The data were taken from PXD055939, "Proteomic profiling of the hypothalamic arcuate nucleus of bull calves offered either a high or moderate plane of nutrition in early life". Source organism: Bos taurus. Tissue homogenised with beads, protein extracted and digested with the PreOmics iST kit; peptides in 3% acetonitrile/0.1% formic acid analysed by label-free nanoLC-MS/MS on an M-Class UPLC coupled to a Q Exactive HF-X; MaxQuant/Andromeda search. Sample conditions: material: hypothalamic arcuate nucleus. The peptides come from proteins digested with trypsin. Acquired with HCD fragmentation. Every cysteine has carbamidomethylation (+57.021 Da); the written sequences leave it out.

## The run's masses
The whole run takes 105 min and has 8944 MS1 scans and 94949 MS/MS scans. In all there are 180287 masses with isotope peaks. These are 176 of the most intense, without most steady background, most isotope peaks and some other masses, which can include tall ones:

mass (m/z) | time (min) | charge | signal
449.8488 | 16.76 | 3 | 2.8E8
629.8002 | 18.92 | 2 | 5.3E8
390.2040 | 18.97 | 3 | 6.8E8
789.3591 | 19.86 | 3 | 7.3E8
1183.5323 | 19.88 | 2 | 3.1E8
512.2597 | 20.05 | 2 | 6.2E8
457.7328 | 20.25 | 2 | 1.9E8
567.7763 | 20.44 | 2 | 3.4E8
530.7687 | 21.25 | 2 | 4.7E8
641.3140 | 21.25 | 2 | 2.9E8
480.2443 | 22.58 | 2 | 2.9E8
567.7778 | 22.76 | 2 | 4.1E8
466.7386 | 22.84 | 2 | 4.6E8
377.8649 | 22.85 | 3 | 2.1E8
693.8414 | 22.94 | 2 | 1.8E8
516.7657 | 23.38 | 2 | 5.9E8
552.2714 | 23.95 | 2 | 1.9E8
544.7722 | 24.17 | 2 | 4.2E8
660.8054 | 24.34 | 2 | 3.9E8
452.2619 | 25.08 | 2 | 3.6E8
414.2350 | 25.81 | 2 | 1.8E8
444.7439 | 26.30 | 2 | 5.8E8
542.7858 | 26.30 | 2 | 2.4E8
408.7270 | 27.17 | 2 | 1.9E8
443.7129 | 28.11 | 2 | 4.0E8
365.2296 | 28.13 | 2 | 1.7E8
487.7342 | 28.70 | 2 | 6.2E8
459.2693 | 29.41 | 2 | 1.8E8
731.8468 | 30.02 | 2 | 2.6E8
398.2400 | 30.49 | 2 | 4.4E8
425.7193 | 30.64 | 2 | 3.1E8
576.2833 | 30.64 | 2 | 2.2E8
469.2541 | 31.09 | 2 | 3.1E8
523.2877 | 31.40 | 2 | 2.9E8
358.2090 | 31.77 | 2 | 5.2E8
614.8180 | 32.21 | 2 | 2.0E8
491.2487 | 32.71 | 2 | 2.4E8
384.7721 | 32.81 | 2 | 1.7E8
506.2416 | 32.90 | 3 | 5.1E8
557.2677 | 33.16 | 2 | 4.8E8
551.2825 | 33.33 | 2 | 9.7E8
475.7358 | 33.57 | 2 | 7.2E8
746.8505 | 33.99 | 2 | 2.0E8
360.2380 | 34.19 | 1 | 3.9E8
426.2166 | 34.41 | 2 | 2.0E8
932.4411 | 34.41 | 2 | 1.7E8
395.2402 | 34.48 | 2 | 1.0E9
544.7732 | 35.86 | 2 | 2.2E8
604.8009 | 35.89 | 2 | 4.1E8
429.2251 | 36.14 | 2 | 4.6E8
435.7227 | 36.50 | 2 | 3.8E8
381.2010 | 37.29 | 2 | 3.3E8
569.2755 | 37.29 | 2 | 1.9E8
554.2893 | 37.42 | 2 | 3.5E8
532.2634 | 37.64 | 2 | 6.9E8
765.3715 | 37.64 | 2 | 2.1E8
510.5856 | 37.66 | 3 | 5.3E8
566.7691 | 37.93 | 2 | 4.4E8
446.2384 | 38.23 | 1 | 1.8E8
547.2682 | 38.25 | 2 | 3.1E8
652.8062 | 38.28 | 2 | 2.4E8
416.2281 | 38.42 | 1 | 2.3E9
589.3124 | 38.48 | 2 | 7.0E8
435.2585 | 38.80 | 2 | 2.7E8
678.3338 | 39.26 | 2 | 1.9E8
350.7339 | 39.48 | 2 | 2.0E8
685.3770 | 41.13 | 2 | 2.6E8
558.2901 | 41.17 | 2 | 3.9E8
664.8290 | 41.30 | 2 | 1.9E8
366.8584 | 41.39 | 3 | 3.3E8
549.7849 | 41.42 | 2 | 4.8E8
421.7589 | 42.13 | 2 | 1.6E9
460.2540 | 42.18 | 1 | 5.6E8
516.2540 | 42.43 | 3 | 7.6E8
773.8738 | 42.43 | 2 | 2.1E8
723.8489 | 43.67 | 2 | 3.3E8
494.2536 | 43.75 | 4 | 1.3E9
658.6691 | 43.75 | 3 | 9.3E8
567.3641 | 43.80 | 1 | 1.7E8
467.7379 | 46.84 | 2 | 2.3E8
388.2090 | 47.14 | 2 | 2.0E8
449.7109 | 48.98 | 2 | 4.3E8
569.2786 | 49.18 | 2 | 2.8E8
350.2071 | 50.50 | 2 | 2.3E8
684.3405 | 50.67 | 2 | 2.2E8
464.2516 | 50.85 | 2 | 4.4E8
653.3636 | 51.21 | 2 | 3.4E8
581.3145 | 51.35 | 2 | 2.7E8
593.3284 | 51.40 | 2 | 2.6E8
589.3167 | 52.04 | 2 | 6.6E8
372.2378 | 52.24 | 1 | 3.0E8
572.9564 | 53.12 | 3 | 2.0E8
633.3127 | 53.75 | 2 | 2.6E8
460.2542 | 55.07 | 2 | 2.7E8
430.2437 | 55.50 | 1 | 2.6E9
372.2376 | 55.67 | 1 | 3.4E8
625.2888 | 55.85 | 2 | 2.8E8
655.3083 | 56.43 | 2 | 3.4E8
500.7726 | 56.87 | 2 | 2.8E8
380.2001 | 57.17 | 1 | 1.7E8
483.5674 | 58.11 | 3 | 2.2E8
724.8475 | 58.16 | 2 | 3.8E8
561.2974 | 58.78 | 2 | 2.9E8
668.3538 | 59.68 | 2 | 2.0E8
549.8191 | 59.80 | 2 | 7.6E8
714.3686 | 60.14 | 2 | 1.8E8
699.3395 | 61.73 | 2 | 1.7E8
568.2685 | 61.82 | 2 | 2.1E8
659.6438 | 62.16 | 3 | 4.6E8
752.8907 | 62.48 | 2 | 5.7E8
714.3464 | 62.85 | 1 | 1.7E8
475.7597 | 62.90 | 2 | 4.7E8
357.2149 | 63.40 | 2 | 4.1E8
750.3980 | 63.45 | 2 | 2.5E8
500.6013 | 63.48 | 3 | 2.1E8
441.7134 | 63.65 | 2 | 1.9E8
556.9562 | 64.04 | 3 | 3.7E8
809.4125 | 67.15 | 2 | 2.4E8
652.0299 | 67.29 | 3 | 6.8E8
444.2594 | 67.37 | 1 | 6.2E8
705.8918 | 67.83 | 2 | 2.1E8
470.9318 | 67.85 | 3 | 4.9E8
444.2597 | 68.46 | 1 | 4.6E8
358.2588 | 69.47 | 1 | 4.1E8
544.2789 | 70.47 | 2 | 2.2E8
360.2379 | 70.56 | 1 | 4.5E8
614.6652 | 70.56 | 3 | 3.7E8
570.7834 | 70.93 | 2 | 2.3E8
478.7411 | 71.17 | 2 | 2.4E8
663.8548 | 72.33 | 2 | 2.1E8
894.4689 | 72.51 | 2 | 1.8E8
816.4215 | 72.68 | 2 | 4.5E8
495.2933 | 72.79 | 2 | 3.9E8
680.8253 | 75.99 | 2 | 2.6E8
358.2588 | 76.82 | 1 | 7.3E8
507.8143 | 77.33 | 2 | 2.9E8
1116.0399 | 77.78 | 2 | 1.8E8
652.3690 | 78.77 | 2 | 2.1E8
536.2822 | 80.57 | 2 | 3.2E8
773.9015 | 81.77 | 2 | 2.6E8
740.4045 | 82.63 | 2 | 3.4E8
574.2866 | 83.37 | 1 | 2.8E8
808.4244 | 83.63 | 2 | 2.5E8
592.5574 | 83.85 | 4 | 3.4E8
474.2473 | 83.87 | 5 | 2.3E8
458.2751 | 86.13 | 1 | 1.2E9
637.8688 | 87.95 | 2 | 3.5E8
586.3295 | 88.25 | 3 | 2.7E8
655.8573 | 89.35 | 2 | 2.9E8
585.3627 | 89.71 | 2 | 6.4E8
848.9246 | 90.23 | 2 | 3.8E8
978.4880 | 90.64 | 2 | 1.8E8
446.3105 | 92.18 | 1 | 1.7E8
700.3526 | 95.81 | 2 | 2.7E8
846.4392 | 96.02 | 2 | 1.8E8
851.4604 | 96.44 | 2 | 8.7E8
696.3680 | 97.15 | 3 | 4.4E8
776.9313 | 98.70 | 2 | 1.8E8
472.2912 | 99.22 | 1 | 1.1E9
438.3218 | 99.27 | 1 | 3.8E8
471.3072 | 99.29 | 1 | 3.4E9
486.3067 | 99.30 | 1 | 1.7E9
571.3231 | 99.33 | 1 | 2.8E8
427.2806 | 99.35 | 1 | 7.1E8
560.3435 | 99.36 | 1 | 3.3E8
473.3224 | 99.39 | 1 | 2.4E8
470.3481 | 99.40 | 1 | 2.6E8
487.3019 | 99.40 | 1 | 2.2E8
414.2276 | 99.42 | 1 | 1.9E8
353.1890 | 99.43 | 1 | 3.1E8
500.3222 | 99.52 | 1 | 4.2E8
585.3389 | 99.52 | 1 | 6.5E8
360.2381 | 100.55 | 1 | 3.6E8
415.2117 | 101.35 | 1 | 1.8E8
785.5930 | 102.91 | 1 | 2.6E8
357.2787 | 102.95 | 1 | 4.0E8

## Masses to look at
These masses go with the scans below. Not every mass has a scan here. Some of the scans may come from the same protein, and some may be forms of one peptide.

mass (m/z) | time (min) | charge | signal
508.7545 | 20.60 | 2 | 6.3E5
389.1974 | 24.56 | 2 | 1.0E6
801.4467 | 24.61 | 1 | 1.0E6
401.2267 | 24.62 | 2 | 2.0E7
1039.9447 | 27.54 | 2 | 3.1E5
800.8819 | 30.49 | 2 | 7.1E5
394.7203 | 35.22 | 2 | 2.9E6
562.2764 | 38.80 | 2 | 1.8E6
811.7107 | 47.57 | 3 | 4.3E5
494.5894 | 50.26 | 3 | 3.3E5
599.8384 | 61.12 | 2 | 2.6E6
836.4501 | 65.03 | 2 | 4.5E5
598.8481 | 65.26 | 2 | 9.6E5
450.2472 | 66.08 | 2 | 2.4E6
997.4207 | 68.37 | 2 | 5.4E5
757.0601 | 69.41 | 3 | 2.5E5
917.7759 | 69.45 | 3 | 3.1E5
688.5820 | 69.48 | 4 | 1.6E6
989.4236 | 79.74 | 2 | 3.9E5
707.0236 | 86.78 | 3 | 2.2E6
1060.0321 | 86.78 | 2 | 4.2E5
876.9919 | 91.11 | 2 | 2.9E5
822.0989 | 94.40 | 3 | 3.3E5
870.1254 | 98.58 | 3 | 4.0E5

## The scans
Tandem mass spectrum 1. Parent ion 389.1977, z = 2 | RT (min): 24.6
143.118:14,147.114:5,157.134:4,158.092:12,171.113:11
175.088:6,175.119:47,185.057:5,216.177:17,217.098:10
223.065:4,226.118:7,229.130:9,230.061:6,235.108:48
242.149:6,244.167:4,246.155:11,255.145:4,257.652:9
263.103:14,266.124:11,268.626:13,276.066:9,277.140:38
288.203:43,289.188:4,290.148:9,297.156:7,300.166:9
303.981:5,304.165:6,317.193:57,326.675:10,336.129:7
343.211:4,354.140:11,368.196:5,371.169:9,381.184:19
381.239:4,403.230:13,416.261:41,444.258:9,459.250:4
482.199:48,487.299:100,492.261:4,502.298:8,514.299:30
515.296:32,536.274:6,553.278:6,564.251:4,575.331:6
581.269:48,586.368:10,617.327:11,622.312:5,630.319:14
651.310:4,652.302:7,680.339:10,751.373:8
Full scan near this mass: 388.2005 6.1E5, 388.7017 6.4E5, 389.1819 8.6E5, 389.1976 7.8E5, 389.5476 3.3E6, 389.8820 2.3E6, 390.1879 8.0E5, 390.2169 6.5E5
Peak annotations: a2 at 235.108, y1 at 175.119, y5 at 515.296, b2 at 263.103, y6 at 630.319, y1-NH3 at 158.092, y4 at 444.258, y3 at 343.211, y2-NH3 at 255.145
Putative peptide: FDATAPR (0.99)
Source protein: Galactosylgalactosylxylosylprotein 3-beta-glucuronosyltransferase (b3gat3, Q863K8)
Likely co-fragmented peptide: SEHQVVAVAAR (3+), giving y2 at 246.155, y3 at 317.193, b3 at 354.140, y4 at 416.261, b4 at 482.199, y5 at 487.299, b5 at 581.269, y6 at 586.368, b6 at 680.339, b7 at 751.373

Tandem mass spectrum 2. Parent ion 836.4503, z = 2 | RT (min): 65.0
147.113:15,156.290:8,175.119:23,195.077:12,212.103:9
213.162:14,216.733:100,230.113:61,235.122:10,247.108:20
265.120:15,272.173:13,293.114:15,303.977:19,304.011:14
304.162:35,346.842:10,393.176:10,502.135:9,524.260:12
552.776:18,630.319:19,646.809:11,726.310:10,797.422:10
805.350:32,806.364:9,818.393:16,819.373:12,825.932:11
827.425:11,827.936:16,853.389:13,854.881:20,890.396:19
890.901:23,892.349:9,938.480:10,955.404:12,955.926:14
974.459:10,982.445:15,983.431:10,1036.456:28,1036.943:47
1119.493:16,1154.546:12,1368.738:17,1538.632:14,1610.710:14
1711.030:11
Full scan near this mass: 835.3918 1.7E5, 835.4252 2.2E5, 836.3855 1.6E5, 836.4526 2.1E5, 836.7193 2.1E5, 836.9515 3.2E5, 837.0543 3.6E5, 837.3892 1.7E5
Peak annotations: no assignments
Putative peptide: no reliable match

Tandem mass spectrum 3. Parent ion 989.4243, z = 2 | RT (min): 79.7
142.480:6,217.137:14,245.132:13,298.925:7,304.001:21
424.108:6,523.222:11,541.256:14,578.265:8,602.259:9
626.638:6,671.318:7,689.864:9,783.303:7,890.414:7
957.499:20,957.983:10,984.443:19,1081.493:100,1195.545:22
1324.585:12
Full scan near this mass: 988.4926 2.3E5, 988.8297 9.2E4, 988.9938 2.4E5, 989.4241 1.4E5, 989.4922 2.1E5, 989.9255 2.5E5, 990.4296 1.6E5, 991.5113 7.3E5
Peak annotations: y9 at 1081.493, y10 at 1195.545, y8 at 984.443, y9(2+) at 541.256, a2 at 217.137, b2 at 245.132, y11 at 1324.585, b4 at 523.222, y5 at 671.318, b6 at 783.303
Putative peptide: MLYDMENPPTDEYFGR (0.90)
Source protein: LIM domain containing preferred translocation partner in lipoma (LPP, E1BMD6)

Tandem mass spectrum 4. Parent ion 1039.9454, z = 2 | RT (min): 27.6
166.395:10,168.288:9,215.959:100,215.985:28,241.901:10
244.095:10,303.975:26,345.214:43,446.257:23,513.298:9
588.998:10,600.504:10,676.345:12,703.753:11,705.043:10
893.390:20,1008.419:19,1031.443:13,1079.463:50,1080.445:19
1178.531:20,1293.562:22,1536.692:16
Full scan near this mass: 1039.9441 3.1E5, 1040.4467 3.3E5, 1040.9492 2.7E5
Peak annotations: y10 at 1079.463, y3 at 345.214, y4 at 446.257, y12 at 1293.562, y11 at 1178.531, y8 at 893.390, y9 at 1008.419, p-NH3(2+) at 1031.443, y6 at 676.345
Putative peptide: VGEEQDQDVADGCTETPTK (0.90)
Source protein: AHNAK nucleoprotein 2 (AHNAK2, A0A3Q1MK97)

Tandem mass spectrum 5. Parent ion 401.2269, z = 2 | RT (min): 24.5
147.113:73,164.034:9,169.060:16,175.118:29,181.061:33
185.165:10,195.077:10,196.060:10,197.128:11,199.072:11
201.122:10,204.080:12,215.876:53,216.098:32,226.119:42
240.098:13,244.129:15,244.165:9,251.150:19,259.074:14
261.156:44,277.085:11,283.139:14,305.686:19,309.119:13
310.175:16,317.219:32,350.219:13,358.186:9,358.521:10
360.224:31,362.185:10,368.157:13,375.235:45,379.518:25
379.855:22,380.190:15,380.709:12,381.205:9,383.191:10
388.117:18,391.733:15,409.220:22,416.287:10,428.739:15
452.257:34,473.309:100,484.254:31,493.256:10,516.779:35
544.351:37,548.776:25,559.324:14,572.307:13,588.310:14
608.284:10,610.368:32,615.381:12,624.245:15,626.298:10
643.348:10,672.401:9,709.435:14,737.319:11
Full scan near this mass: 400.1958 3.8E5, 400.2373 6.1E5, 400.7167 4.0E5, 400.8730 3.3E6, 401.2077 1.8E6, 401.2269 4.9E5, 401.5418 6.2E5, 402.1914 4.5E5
Peak annotations: y5 at 473.309, y1 at 147.113, y6 at 544.351, y3 at 317.219, b2-H2O at 169.060, b3-H2O at 240.098, b5-H2O at 368.157, y7 at 615.381, y4 at 416.287, y8 at 672.401
Putative peptide: EGAAGVGIK (0.99)
Source protein: AHNAK nucleoprotein 2 (AHNAK2, A0A3Q1MK97)

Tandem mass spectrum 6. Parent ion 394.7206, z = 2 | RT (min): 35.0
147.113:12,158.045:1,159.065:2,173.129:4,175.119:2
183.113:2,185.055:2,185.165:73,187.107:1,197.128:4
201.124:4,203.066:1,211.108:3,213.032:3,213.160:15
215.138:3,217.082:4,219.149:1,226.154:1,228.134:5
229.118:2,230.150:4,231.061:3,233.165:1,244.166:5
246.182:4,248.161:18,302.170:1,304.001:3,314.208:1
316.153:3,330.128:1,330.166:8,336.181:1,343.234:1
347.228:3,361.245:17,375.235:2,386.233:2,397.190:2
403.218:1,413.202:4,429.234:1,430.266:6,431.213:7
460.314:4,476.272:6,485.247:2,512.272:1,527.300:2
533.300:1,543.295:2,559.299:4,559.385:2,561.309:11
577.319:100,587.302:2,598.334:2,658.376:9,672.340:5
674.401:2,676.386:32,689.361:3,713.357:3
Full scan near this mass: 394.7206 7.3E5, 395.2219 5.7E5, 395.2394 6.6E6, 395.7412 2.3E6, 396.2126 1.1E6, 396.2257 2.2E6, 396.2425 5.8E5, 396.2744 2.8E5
Peak annotations: y1 at 147.113, y5 at 561.309, y4 at 430.266, b2 at 228.134, y6-NH3 at 672.340, y2 at 246.182, y6 at 689.361, b2-NH3 at 211.108, y5-H2O at 543.295, y6-H2O(2+) at 336.181
Putative peptide: VQMPSVK (0.90)
Source protein: AHNAK nucleoprotein 2 (AHNAK2, A0A3Q1MK97)

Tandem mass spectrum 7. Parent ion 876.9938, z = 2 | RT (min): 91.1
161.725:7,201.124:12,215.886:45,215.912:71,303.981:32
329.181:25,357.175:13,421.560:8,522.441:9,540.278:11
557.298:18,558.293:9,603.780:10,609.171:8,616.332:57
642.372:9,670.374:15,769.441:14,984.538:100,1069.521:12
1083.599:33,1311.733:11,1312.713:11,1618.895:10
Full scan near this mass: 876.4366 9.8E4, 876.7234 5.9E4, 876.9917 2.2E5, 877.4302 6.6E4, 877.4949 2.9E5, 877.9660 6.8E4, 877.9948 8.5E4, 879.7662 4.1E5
Peak annotations: y10 at 984.538, y6 at 616.332, y11 at 1083.599, b3 at 329.181, b5 at 557.298, b6 at 670.374, b7 at 769.441, internal QLD at 357.175, b2 at 201.124, y13 at 1311.733
Putative peptide: SLQLDIVPASIPGSEVK (0.90)
Source protein: non-specific serine/threonine protein kinase (TRIO, A0AAA9RWB8)

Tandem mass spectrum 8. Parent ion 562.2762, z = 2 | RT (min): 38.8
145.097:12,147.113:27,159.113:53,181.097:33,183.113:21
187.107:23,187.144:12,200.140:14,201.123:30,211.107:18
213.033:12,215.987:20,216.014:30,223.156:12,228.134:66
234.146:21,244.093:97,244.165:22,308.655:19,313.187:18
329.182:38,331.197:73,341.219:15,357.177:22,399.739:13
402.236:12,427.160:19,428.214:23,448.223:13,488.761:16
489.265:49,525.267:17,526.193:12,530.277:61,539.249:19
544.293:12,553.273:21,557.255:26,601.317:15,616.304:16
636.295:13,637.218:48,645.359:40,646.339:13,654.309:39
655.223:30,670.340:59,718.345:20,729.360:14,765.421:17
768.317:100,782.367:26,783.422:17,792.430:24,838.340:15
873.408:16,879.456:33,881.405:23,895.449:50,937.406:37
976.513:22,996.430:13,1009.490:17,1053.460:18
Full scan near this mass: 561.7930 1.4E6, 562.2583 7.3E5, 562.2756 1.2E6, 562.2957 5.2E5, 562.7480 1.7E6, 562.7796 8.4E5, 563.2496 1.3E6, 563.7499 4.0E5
Peak annotations: y3 at 331.197, p-CH4SO(2+) at 530.277, y5 at 489.265, y7 at 645.359, b2-CH4SO at 181.097, y9 at 879.456, y1 at 147.113, y8 at 792.430, y10 at 976.513, y2 at 234.146, p-H2O(2+) at 553.273, y3-H2O at 313.187, y10(2+) at 488.761, b8-CH4SO at 729.360, y4 at 402.236
Putative peptide: M[+15.9949]PSFGVSAPSK (0.99)
Source protein: AHNAK nucleoprotein 2 (AHNAK2, A0A3Q1MK97)

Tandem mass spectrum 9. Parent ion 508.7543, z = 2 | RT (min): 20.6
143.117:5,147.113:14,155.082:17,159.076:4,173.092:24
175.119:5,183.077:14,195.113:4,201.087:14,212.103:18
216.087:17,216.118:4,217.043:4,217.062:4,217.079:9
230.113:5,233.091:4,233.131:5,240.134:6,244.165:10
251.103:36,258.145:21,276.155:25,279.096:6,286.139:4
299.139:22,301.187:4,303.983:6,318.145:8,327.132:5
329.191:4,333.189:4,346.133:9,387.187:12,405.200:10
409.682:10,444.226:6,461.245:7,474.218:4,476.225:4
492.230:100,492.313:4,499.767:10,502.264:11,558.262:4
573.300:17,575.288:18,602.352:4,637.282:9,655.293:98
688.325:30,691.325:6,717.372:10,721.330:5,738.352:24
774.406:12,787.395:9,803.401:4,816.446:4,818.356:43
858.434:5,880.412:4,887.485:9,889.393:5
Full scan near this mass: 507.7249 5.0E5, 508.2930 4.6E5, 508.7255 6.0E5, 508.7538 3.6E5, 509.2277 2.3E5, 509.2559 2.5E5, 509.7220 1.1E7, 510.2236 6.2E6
Peak annotations: y6 at 688.325, b3-H2O at 212.103, y5 at 573.300, y4 at 502.264, y7 at 787.395, y8 at 858.434, y1 at 175.119, b3 at 230.113, b2 at 159.076
Putative peptide: ASAVDAPTER (0.90)
Source protein: AHNAK nucleoprotein 2 (AHNAK2, A0A3Q1MK97)
Likely co-fragmented peptide: EAYYSEEK (2+), giving y1 at 147.113, b2 at 201.087, y2 at 276.155, y3 at 405.200, y4 at 492.230, y5 at 655.293, y6 at 818.356, y7 at 889.393

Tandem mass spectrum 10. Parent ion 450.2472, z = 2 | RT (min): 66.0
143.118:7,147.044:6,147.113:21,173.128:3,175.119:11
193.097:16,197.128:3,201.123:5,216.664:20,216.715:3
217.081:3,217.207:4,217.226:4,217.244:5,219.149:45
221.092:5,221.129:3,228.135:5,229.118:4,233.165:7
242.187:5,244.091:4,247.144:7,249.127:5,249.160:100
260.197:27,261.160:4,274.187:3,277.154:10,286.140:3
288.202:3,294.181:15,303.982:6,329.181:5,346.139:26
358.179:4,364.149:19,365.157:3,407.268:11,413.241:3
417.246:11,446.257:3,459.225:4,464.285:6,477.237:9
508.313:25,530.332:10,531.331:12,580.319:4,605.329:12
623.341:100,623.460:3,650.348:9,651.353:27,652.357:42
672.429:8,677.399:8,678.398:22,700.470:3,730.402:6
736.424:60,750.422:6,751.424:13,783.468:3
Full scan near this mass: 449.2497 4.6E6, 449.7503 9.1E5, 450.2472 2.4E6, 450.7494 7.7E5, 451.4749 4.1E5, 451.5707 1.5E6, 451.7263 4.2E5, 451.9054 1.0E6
Peak annotations: a2 at 249.160, y5 at 623.341, y6 at 736.424, y2 at 260.197, internal DTF-H2O at 346.139, y4 at 508.313, y1 at 147.113, internal DTF at 364.149, y5-H2O at 605.329, y3 at 407.268, b2 at 277.154, internal LDTF at 477.237, internal FL-CO at 233.165, internal LD-CO at 201.123, y2-H2O at 242.187, internal FL at 261.160, internal LD at 229.118, internal DT at 217.081
Putative peptide: YLDTFLK (0.99)
Source protein: Thiopurine S-methyltransferase (TPMT, Q17QQ2)

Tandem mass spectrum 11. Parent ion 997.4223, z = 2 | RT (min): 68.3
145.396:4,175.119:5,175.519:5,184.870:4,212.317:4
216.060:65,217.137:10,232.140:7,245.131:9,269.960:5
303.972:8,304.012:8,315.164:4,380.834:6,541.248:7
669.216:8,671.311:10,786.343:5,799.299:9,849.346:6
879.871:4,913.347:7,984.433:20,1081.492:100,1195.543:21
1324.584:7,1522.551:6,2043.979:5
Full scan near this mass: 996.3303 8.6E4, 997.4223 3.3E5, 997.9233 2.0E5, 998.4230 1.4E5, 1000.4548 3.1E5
Relative to scan 3, this peptide measures about 16.00 Da heavier. The peaks in common include that scan's b2, y5, y8, y9, y9(2+), y10 and y11. Moved by the same mass: that scan's b6 to 799.299.
Peak annotations: y9 at 1081.492, y10 at 1195.543, y8 at 984.433, a2 at 217.137, y5 at 671.311, b6 at 799.299, b2 at 245.131, y11 at 1324.584, b7 at 913.347, y2 at 232.140, y9(2+) at 541.248, b7-CH4SO at 849.346, y6 at 786.343, y1 at 175.119
Putative peptide: MLYDM[+15.9949]ENPPTDEYFGR (0.95)
Source protein: LIM domain containing preferred translocation partner in lipoma (LPP, E1BMD6)

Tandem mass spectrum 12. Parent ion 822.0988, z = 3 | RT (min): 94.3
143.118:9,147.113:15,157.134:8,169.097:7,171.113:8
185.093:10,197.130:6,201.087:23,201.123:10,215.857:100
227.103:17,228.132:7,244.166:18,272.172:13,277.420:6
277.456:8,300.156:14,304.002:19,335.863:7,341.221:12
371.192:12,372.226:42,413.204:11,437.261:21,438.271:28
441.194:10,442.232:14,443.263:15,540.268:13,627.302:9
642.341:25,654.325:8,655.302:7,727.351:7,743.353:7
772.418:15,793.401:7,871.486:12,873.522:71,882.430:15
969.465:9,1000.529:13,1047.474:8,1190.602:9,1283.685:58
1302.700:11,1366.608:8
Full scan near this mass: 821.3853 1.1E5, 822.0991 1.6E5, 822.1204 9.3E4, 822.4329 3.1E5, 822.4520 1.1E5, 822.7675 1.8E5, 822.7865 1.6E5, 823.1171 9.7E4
Peak annotations: y13 at 1283.685, y4 at 372.226, y13(2+) at 642.341, b2 at 201.087, y5 at 443.263, y1 at 147.113, y8 at 772.418, b9 at 882.430, b5 at 442.232, b3 at 300.156, y10 at 1000.529, internal PDVEV at 540.268, b4 at 371.192, y9 at 871.486, internal PSVE at 413.204, y2-NH3 at 201.123, internal PDVEVS at 627.302
Putative peptide: AEVAAPDVEVSLPSVEVDTLAPGAK (0.99)
Source protein: AHNAK nucleoprotein 2 (AHNAK2, A0A3Q1MK97)

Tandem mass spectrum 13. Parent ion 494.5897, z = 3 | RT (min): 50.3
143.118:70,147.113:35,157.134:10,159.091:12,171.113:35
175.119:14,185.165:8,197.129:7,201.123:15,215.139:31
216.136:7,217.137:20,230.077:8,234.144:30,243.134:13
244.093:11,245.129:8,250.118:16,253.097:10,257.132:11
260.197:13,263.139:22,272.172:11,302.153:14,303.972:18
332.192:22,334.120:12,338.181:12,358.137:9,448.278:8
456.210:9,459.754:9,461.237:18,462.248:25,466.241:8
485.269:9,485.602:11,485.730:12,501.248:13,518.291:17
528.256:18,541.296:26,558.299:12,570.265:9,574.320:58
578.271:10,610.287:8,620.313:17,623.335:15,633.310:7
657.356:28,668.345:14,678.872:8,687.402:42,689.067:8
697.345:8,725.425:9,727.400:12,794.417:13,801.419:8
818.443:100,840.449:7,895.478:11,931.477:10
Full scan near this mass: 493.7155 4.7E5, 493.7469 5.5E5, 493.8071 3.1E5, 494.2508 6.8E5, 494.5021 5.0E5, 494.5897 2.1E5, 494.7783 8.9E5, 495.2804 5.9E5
Peak annotations: a2 at 215.139, y8(2+) at 528.256, y10(2+) at 620.313, y5 at 668.345, y1 at 175.119, b2 at 243.134, y7 at 895.478
Putative peptide: LEALCNIHENIR (0.90)
Source protein: Coatomer subunit alpha (COPA, Q27954)
Likely co-fragmented peptide: AVMLLEGQK (2+), giving y1 at 147.113, b2 at 171.113, b3 at 302.153, y3 at 332.192, y4 at 461.237, y5 at 574.320, y6 at 687.402, y7 at 818.443

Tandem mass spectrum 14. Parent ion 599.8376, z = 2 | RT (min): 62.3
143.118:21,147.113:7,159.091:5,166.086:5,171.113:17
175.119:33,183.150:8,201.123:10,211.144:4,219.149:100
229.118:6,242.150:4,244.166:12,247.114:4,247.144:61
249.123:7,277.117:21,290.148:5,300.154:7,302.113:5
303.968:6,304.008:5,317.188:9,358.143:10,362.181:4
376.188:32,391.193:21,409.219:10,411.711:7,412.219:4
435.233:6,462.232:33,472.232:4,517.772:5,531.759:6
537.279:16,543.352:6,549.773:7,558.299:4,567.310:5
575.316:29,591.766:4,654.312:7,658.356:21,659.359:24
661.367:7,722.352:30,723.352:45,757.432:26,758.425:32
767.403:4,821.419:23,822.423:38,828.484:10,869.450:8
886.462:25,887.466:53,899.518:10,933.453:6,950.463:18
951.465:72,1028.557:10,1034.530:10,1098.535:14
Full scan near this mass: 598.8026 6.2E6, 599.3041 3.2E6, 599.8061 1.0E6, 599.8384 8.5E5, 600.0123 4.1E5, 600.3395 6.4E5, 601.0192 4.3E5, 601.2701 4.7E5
Peak annotations: y7 at 757.432, a2 at 143.118, b2 at 171.113, y2 at 244.166, y10 at 1028.557, y9 at 899.518, y8 at 828.484, y1 at 147.113, b3 at 300.154, y5 at 543.352
Putative peptide: AVEAAVDVSLPK (0.90)
Source protein: AHNAK nucleoprotein 2 (AHNAK2, A0A3Q1MK97)
Likely co-fragmented peptide: VFEVM[+15.9949]LATDR (2+), giving y1 at 175.119, b2 at 247.144, b3 at 376.188, y3 at 391.193, y4 at 462.232, y5 at 575.316, y6 at 722.352, y7 at 821.419, y8 at 950.463

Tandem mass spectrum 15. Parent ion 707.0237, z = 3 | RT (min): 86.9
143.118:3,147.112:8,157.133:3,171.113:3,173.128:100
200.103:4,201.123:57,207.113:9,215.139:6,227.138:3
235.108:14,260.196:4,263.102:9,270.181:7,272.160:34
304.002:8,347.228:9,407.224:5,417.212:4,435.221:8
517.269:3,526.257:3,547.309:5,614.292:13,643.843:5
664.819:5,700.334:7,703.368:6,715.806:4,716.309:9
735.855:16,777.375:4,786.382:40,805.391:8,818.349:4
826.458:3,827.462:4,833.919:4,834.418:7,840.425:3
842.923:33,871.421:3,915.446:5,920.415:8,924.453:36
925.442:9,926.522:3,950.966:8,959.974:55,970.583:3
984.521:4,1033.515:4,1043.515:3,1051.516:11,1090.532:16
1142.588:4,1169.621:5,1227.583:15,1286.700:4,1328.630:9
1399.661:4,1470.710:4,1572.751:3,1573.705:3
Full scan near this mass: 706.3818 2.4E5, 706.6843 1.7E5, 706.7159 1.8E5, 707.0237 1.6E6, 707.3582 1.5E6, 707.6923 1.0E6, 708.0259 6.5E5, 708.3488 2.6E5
Peak annotations: a2 at 173.128, b2 at 201.123, y18(2+) at 959.974, y15(2+) at 786.382, y17(2+) at 924.453, b3 at 272.160, y16(2+) at 842.923, y14(2+) at 735.855, y10 at 1090.532, y11 at 1227.583, internal AY at 235.108, y11(2+) at 614.292, y3 at 347.228, y12 at 1328.630, internal AY-CO at 207.113, y18-H2O(2+) at 950.966, y8 at 920.415, y7 at 805.391, y1 at 147.112, b4 at 435.221, y16-H2O(2+) 13C at 834.418, y13(2+) at 700.334, internal LT at 215.139, y17-H2O(2+) at 915.446, y5 at 547.309, y12(2+) at 664.819, y2 at 260.196, y15-H2O(2+) at 777.375, y16-H2O(2+) at 833.919, y13 at 1399.661, b4-H2O at 417.212, y14 at 1470.710, internal GL at 171.113, internal GL-CO at 143.118, b15 at 1572.751
Putative peptide: SLAYLTAATHGLDEEAESLK (0.99)
Source protein: Coatomer subunit alpha (COPA, Q27954)

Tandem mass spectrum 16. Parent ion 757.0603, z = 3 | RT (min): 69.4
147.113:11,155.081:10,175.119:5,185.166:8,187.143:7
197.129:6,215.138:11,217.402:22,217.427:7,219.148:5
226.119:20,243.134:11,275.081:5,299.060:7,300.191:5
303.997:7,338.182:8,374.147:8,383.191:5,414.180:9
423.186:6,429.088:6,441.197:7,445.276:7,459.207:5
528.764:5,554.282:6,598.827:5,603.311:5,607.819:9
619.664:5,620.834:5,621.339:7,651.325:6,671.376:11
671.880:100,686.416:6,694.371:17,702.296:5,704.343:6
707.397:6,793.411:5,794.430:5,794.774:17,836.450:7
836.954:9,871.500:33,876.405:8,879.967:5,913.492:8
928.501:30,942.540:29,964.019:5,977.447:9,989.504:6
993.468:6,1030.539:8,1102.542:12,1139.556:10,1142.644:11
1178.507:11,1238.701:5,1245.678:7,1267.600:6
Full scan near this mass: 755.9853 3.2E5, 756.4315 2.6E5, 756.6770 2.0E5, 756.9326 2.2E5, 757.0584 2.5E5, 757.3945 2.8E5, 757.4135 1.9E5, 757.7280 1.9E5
Peak annotations: y19(2+) at 928.501, y22(3+) at 694.371, y1 at 147.113, b5 at 414.180, y17(2+) 13C at 836.954, y9 at 913.492, y17(2+) at 836.450, y3(2+) at 187.143, y20(2+) at 964.019, y18(2+) at 879.967
Putative peptide: GMPGAPSPTPAAHALGEEGPALIK (0.90)
Source protein: AHNAK nucleoprotein 2 (AHNAK2, A0A3Q1MK97)

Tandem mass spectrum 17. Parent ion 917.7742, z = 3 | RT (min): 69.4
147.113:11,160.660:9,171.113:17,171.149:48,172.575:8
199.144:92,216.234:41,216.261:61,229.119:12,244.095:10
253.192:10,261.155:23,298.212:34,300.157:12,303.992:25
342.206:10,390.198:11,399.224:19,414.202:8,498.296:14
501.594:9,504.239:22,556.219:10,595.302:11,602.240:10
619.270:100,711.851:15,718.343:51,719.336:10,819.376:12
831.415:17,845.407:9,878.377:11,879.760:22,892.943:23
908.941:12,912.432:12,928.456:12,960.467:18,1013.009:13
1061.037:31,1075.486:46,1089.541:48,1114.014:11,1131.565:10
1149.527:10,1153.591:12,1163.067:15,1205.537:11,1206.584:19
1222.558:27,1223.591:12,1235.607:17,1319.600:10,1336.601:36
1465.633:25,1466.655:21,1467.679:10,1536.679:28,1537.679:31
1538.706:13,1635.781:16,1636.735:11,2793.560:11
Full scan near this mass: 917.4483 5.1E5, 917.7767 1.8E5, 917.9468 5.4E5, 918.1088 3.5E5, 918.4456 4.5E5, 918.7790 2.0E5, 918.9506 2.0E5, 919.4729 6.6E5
Peak annotations: y20(2+) at 1089.541, y19(2+) at 1061.037, y15(2+) at 892.943, y25(3+) at 879.760, y22(2+) at 1206.584, y21(2+) at 1163.067, y4 at 498.296, y16(2+) at 928.456, b11-H2O at 878.377, y1 at 147.113, b7-H2O at 556.219
Putative peptide: GGPAGSM[+15.9949]GPPAAPSSFRPEDELEHLTK (0.90)
Source protein: LIM domain containing preferred translocation partner in lipoma (LPP, E1BMD6)

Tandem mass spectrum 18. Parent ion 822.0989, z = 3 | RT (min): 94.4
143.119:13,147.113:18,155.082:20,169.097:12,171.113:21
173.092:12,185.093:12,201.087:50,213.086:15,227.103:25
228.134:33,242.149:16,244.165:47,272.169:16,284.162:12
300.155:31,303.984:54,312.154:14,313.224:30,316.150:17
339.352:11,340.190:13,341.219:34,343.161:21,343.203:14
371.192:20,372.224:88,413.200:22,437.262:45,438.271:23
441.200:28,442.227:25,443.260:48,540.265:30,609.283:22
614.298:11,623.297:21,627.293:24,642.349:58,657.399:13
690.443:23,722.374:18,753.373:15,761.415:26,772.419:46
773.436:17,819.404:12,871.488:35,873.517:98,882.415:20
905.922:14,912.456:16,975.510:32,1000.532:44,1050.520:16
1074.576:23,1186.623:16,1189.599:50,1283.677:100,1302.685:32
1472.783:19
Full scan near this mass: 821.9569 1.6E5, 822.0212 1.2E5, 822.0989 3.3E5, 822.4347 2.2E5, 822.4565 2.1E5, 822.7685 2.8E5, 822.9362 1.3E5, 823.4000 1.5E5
The same precursor as scan 12 and at about the same time. Recurring here: that scan's y1, y4, y5, y8, y9, y10, y13 and y13(2+).
Peak annotations: y13 at 1283.677, y4 at 372.224, y13(2+) at 642.349, b2 at 201.087, y5 at 443.260, y8 at 772.419, y10 at 1000.532, y9 at 871.488, b3 at 300.155, internal PDVEV at 540.265, internal PDVE at 441.200, b5 at 442.227, internal PDVEVS at 627.293, internal PSVE at 413.200, b4 at 371.192, b9 at 882.415, y1 at 147.113, internal EVS at 316.150, internal VAA at 242.149, b11-H2O at 1050.520, y12 at 1186.623, b8 at 753.373, internal PDV at 312.154, y7 at 657.399, internal PSV at 284.162, a2 at 173.092
Putative peptide: AEVAAPDVEVSLPSVEVDTLAPGAK (0.99)
Source protein: AHNAK nucleoprotein 2 (AHNAK2, A0A3Q1MK97)

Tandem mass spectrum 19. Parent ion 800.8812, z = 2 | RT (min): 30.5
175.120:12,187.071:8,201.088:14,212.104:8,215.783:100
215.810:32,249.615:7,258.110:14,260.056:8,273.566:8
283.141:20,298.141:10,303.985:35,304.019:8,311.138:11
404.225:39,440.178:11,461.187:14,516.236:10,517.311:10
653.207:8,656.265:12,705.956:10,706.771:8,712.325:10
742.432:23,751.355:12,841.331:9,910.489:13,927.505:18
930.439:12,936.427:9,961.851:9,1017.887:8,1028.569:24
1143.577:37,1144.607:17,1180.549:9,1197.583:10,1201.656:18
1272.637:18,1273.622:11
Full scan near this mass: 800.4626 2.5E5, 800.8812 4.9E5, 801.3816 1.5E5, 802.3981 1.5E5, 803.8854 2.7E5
Peak annotations: y4 at 404.225, y11 at 1143.577, y7 at 742.432, internal QGP at 283.141, y9 at 927.505, y12 at 1272.637, b3 at 258.110, y9-NH3 at 910.489, y1 at 175.120, b7-H2O at 656.265, b4-H2O at 311.138, b5-H2O at 440.178, y5 at 517.311, b9-H2O at 841.331, b2 at 187.071
Putative peptide: EGAAEDTQGPQLGTAR (0.99)
Source protein: AHNAK nucleoprotein 2 (AHNAK2, A0A3Q1MK97)

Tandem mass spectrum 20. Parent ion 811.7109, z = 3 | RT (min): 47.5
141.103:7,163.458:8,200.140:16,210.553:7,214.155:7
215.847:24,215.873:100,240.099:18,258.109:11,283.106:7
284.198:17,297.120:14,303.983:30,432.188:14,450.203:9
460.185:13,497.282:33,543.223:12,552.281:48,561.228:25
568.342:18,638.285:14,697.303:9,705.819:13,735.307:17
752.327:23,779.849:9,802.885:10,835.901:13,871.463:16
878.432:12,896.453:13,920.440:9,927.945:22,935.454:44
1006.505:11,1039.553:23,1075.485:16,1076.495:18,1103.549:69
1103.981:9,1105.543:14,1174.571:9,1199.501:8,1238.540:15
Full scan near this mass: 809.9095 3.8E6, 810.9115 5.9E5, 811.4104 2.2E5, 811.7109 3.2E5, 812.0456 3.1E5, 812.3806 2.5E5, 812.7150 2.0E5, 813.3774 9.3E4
Peak annotations: y11 at 1103.549, y11(2+) at 552.281, y9 at 935.454, b5-H2O at 561.228, y11-CH4SO at 1039.553, y19(2+) at 927.945, y6 at 568.342, b2-H2O at 240.099, y9-CH4SO at 871.463, b3-H2O at 297.120, b4-H2O at 460.185, y17(2+) at 835.901, y8 at 878.432, b2 at 258.109, y10 at 1006.505, b12-NH3 at 1199.501
Putative peptide: EQGYTPSGPGNQNPAGM[+15.9949]YPVAGPK (0.90)
Source protein: LIM domain containing preferred translocation partner in lipoma (LPP, E1BMD6)

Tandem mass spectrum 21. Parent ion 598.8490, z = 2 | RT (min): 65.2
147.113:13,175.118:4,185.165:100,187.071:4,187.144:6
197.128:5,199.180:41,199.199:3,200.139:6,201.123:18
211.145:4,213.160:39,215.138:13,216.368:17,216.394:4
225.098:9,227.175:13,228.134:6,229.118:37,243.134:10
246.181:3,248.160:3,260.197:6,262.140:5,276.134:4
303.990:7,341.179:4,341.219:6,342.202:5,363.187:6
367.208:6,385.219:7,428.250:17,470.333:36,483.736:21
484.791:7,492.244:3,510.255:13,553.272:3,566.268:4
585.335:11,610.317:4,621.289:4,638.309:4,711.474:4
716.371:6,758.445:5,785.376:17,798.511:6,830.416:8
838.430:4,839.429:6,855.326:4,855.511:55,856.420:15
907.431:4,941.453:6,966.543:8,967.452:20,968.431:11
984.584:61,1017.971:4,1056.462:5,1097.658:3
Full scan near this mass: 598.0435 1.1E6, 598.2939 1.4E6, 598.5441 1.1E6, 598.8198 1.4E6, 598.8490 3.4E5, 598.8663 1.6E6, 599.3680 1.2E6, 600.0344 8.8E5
Peak annotations: b2 at 229.118, a2 at 201.123, y8(2+) at 428.250, y1 at 147.113, y9(2+) at 484.791, b3 at 342.202, y7 at 758.445, y2 at 246.181
Putative peptide: VELPAAQLEVK (0.90)
Source protein: AHNAK nucleoprotein 2 (AHNAK2, A0A3Q1MK97)
Likely co-fragmented peptide: LVQAFQFTDK (2+), giving b2 at 213.160, y2 at 262.140, b3 at 341.219, y3 at 363.187, y4 at 510.255, y7 at 856.420

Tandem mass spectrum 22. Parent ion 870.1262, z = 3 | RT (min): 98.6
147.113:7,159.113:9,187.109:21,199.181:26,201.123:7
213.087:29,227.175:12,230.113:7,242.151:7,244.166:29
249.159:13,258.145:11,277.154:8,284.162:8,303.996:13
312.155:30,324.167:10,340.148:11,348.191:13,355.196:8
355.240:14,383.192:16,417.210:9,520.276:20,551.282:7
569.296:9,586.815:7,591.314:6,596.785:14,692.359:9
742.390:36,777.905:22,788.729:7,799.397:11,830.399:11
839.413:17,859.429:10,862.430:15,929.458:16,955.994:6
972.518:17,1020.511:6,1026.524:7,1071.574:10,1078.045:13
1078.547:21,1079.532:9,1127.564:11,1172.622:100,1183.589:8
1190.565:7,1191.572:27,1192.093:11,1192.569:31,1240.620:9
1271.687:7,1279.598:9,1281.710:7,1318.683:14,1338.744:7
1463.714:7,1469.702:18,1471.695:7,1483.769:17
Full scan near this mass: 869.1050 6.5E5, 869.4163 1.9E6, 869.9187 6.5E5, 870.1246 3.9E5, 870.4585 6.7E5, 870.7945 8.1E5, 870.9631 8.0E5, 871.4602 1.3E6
Peak annotations: a2 at 199.181, y18(2+) 13C at 1078.547, y4 at 520.276, y12 at 1469.702, y18(2+) at 1078.045, b2 at 227.175, y19(2+) at 1127.564, y2-H2O at 258.145, y13(2+) at 799.397, y6 at 692.359, internal FTAP at 417.210, internal KPE at 355.196, y1 at 147.113, y5 at 591.314, y16(2+) at 955.994, y17(2+) at 1020.511
Putative peptide: LLQVDESIIKPEQEFFTAPFEK (0.99)
Source protein: Anoctamin (ANO6, A0AAA9TAV4)

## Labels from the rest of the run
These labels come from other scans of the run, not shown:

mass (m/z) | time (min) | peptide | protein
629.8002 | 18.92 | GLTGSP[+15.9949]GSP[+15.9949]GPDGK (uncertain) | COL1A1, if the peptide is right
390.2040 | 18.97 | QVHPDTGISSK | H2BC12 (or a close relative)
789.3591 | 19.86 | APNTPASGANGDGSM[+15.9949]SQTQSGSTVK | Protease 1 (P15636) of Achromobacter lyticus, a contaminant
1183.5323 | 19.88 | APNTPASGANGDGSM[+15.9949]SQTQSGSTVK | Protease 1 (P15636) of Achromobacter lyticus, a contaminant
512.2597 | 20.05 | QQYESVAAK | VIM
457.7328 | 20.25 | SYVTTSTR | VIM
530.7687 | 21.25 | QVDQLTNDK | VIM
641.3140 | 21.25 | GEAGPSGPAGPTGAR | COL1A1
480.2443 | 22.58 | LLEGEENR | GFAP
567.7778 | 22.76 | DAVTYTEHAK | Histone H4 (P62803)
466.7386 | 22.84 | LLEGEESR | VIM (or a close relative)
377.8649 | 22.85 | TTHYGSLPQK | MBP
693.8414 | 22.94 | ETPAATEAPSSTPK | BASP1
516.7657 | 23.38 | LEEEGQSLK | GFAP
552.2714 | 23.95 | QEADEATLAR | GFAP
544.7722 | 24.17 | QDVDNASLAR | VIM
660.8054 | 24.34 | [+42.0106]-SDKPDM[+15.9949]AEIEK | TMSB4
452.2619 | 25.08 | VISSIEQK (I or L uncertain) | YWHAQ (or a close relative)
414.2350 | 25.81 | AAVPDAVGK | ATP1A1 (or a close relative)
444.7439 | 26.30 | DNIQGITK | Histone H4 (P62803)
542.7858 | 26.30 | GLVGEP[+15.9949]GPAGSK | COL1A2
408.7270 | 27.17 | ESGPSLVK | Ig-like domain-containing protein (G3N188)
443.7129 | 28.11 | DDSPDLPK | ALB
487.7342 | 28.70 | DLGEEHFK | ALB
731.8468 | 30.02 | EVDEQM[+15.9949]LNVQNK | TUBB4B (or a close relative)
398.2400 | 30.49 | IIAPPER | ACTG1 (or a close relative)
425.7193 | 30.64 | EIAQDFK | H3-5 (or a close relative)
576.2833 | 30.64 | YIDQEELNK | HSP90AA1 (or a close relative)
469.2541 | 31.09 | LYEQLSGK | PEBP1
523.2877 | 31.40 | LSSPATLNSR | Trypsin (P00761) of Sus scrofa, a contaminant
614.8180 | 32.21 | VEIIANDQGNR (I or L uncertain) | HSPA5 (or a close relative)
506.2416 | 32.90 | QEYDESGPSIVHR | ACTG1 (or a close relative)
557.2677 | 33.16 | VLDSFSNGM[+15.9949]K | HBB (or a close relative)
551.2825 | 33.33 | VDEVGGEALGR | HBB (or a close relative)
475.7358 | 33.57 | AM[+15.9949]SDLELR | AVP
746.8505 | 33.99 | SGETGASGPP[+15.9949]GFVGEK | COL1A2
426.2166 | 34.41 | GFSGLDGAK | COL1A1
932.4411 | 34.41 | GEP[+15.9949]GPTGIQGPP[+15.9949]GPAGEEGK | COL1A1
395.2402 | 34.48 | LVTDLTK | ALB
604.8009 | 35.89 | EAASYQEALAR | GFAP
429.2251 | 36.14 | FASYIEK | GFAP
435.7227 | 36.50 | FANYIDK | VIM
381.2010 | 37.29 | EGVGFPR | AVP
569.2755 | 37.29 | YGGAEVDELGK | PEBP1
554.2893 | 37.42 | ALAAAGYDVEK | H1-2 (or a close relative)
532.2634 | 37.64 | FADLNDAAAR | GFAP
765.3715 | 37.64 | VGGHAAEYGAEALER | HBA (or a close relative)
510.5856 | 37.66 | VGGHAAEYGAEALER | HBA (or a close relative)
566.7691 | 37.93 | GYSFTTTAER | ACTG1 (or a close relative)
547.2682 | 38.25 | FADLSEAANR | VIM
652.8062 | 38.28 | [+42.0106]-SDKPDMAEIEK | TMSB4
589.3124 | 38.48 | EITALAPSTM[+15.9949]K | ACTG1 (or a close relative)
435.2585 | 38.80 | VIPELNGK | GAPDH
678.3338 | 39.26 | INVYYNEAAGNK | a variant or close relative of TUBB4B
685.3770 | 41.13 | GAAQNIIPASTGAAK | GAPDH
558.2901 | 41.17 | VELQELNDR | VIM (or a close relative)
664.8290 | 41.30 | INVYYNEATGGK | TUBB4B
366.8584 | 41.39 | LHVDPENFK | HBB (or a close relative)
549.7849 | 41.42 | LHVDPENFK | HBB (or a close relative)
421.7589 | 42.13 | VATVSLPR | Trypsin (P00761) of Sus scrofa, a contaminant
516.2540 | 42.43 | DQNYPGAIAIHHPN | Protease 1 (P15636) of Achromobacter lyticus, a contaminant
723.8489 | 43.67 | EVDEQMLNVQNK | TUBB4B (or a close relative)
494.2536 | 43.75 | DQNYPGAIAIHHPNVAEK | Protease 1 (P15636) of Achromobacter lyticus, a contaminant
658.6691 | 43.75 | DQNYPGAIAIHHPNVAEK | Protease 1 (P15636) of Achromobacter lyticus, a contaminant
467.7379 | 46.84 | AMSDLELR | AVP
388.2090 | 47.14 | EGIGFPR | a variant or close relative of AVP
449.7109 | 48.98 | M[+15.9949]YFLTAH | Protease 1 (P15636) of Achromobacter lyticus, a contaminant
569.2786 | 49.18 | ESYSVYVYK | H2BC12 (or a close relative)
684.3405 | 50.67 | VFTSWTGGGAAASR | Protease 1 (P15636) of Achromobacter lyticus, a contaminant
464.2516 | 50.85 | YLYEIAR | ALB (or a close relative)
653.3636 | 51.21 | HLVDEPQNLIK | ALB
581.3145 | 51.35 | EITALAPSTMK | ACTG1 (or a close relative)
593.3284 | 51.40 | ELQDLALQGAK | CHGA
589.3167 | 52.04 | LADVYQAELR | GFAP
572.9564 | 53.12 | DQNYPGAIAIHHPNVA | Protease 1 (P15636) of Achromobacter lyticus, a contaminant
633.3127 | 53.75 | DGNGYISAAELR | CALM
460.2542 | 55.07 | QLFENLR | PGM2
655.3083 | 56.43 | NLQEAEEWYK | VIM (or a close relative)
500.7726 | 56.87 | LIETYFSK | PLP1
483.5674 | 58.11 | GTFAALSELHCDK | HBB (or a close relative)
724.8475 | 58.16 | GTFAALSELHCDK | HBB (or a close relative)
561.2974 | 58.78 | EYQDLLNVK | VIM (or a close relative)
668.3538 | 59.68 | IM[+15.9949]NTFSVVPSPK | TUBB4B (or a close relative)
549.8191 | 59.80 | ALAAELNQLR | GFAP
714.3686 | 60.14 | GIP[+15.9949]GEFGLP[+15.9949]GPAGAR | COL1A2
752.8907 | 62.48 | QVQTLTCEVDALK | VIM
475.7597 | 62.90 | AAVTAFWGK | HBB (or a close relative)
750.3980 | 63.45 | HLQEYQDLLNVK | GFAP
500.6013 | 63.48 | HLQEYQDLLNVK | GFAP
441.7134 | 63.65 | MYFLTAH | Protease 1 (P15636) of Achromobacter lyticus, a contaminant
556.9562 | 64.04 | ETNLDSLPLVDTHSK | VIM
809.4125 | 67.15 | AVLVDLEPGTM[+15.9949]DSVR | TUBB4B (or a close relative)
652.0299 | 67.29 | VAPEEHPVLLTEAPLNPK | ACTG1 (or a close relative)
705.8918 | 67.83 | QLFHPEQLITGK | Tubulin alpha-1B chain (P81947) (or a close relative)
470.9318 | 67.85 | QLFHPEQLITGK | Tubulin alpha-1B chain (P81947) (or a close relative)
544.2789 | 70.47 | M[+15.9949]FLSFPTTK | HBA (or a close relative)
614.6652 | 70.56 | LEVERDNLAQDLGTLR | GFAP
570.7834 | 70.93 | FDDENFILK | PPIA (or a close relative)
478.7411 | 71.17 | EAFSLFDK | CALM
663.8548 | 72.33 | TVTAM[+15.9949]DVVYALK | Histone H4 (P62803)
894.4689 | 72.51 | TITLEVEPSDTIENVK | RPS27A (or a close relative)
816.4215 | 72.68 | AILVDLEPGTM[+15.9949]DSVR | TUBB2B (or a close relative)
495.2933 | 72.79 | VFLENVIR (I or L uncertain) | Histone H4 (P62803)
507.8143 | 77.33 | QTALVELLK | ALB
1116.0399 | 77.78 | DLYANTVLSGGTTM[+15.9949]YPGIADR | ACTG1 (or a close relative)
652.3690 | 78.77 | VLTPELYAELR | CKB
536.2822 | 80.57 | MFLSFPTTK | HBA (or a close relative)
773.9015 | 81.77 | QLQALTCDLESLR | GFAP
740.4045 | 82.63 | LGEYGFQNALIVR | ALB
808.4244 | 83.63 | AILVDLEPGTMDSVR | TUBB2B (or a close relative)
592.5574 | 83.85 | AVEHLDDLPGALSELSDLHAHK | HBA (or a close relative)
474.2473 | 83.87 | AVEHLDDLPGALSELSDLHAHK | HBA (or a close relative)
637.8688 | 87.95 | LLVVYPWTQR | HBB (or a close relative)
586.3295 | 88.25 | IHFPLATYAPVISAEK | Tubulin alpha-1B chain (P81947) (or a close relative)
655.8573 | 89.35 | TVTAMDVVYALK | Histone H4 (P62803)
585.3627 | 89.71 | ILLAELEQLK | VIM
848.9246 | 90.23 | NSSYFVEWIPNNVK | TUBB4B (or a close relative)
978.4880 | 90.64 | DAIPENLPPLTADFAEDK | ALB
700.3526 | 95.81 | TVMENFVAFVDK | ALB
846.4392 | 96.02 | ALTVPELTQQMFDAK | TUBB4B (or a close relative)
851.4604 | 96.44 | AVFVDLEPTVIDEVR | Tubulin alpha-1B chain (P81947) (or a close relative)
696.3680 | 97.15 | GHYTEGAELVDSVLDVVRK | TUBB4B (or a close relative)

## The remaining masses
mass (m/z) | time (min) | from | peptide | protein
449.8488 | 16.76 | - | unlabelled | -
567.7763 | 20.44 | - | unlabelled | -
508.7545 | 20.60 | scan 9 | ASAVDAPTER | AHNAK2
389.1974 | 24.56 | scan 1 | FDATAPR | b3gat3
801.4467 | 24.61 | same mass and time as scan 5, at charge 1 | EGAAGVGIK | AHNAK2
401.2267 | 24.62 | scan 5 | EGAAGVGIK | AHNAK2
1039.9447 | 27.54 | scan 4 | VGEEQDQDVADGCTETPTK | AHNAK2
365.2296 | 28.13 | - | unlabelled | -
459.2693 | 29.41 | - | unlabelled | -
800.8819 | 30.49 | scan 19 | EGAAEDTQGPQLGTAR | AHNAK2
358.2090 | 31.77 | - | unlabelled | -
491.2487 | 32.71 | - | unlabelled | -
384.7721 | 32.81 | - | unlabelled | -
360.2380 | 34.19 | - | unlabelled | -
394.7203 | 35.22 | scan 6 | VQMPSVK | AHNAK2
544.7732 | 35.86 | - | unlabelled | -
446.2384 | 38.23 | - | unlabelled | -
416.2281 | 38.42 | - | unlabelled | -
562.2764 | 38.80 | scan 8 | M[+15.9949]PSFGVSAPSK | AHNAK2
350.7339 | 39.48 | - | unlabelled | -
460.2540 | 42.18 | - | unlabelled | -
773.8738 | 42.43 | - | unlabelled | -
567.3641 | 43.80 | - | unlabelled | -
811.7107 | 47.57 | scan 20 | EQGYTPSGPGNQNPAGM[+15.9949]YPVAGPK | LPP
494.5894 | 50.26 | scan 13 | LEALCNIHENIR | COPA
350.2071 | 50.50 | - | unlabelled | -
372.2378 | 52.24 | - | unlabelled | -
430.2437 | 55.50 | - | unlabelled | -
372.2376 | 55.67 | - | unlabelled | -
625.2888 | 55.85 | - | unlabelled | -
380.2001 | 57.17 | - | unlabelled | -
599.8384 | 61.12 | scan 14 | AVEAAVDVSLPK | AHNAK2
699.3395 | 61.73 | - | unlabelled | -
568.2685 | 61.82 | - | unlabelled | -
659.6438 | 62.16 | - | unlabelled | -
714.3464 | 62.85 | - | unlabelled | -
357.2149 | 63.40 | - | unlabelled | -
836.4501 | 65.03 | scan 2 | unlabelled | -
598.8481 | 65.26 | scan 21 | VELPAAQLEVK | AHNAK2
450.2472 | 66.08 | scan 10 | YLDTFLK | TPMT
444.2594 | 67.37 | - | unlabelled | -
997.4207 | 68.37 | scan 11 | MLYDM[+15.9949]ENPPTDEYFGR | LPP
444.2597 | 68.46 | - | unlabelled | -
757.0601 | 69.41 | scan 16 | GMPGAPSPTPAAHALGEEGPALIK | AHNAK2
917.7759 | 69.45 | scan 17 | GGPAGSM[+15.9949]GPPAAPSSFRPEDELEHLTK | LPP
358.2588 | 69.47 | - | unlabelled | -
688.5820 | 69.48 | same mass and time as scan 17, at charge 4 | GGPAGSM[+15.9949]GPPAAPSSFRPEDELEHLTK | LPP
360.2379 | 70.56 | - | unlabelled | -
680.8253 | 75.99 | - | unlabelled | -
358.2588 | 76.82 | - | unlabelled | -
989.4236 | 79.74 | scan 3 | MLYDMENPPTDEYFGR | LPP
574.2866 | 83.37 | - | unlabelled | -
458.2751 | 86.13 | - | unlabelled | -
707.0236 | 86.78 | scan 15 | SLAYLTAATHGLDEEAESLK | COPA
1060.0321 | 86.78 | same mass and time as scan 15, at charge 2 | SLAYLTAATHGLDEEAESLK | COPA
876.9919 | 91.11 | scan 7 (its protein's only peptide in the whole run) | SLQLDIVPASIPGSEVK | TRIO (rests on one peptide)
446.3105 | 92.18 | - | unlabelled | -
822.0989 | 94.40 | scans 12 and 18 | AEVAAPDVEVSLPSVEVDTLAPGAK | AHNAK2
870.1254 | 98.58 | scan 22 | LLQVDESIIKPEQEFFTAPFEK | ANO6
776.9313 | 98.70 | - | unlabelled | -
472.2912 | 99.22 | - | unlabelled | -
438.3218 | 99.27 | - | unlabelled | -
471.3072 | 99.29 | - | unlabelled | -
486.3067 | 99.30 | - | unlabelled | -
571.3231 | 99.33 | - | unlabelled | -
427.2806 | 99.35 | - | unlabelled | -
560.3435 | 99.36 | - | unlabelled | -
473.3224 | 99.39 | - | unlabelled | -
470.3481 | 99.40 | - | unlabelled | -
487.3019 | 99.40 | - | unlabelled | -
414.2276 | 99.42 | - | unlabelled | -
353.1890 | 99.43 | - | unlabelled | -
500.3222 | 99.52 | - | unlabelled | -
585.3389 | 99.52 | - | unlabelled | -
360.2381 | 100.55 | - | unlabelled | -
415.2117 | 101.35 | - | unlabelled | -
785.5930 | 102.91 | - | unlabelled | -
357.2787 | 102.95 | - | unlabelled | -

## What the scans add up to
- Scans 3, 11, 17 and 20: 3 peptides of LIM domain containing preferred translocation partner in lipoma (LPP, E1BMD6). These scans cover residues 331-354, 374-400 and 402-417 of its 614 residues.
- Scans 4, 5, 6, 8, 9, 12, 14, 16, 18, 19 and 21: 10 peptides of AHNAK nucleoprotein 2 (AHNAK2, A0A3Q1MK97). These scans cover residues 105-123, 314-329, 509-531, 582-590, 596-602, 627-651, 888-898, 5112-5121 and 5148-5171 of its 5697 residues.
- Scans 13 and 15: 2 peptides of Coatomer subunit alpha (COPA, Q27954). These scans cover residues 518-529 and 756-775 of its 1224 residues.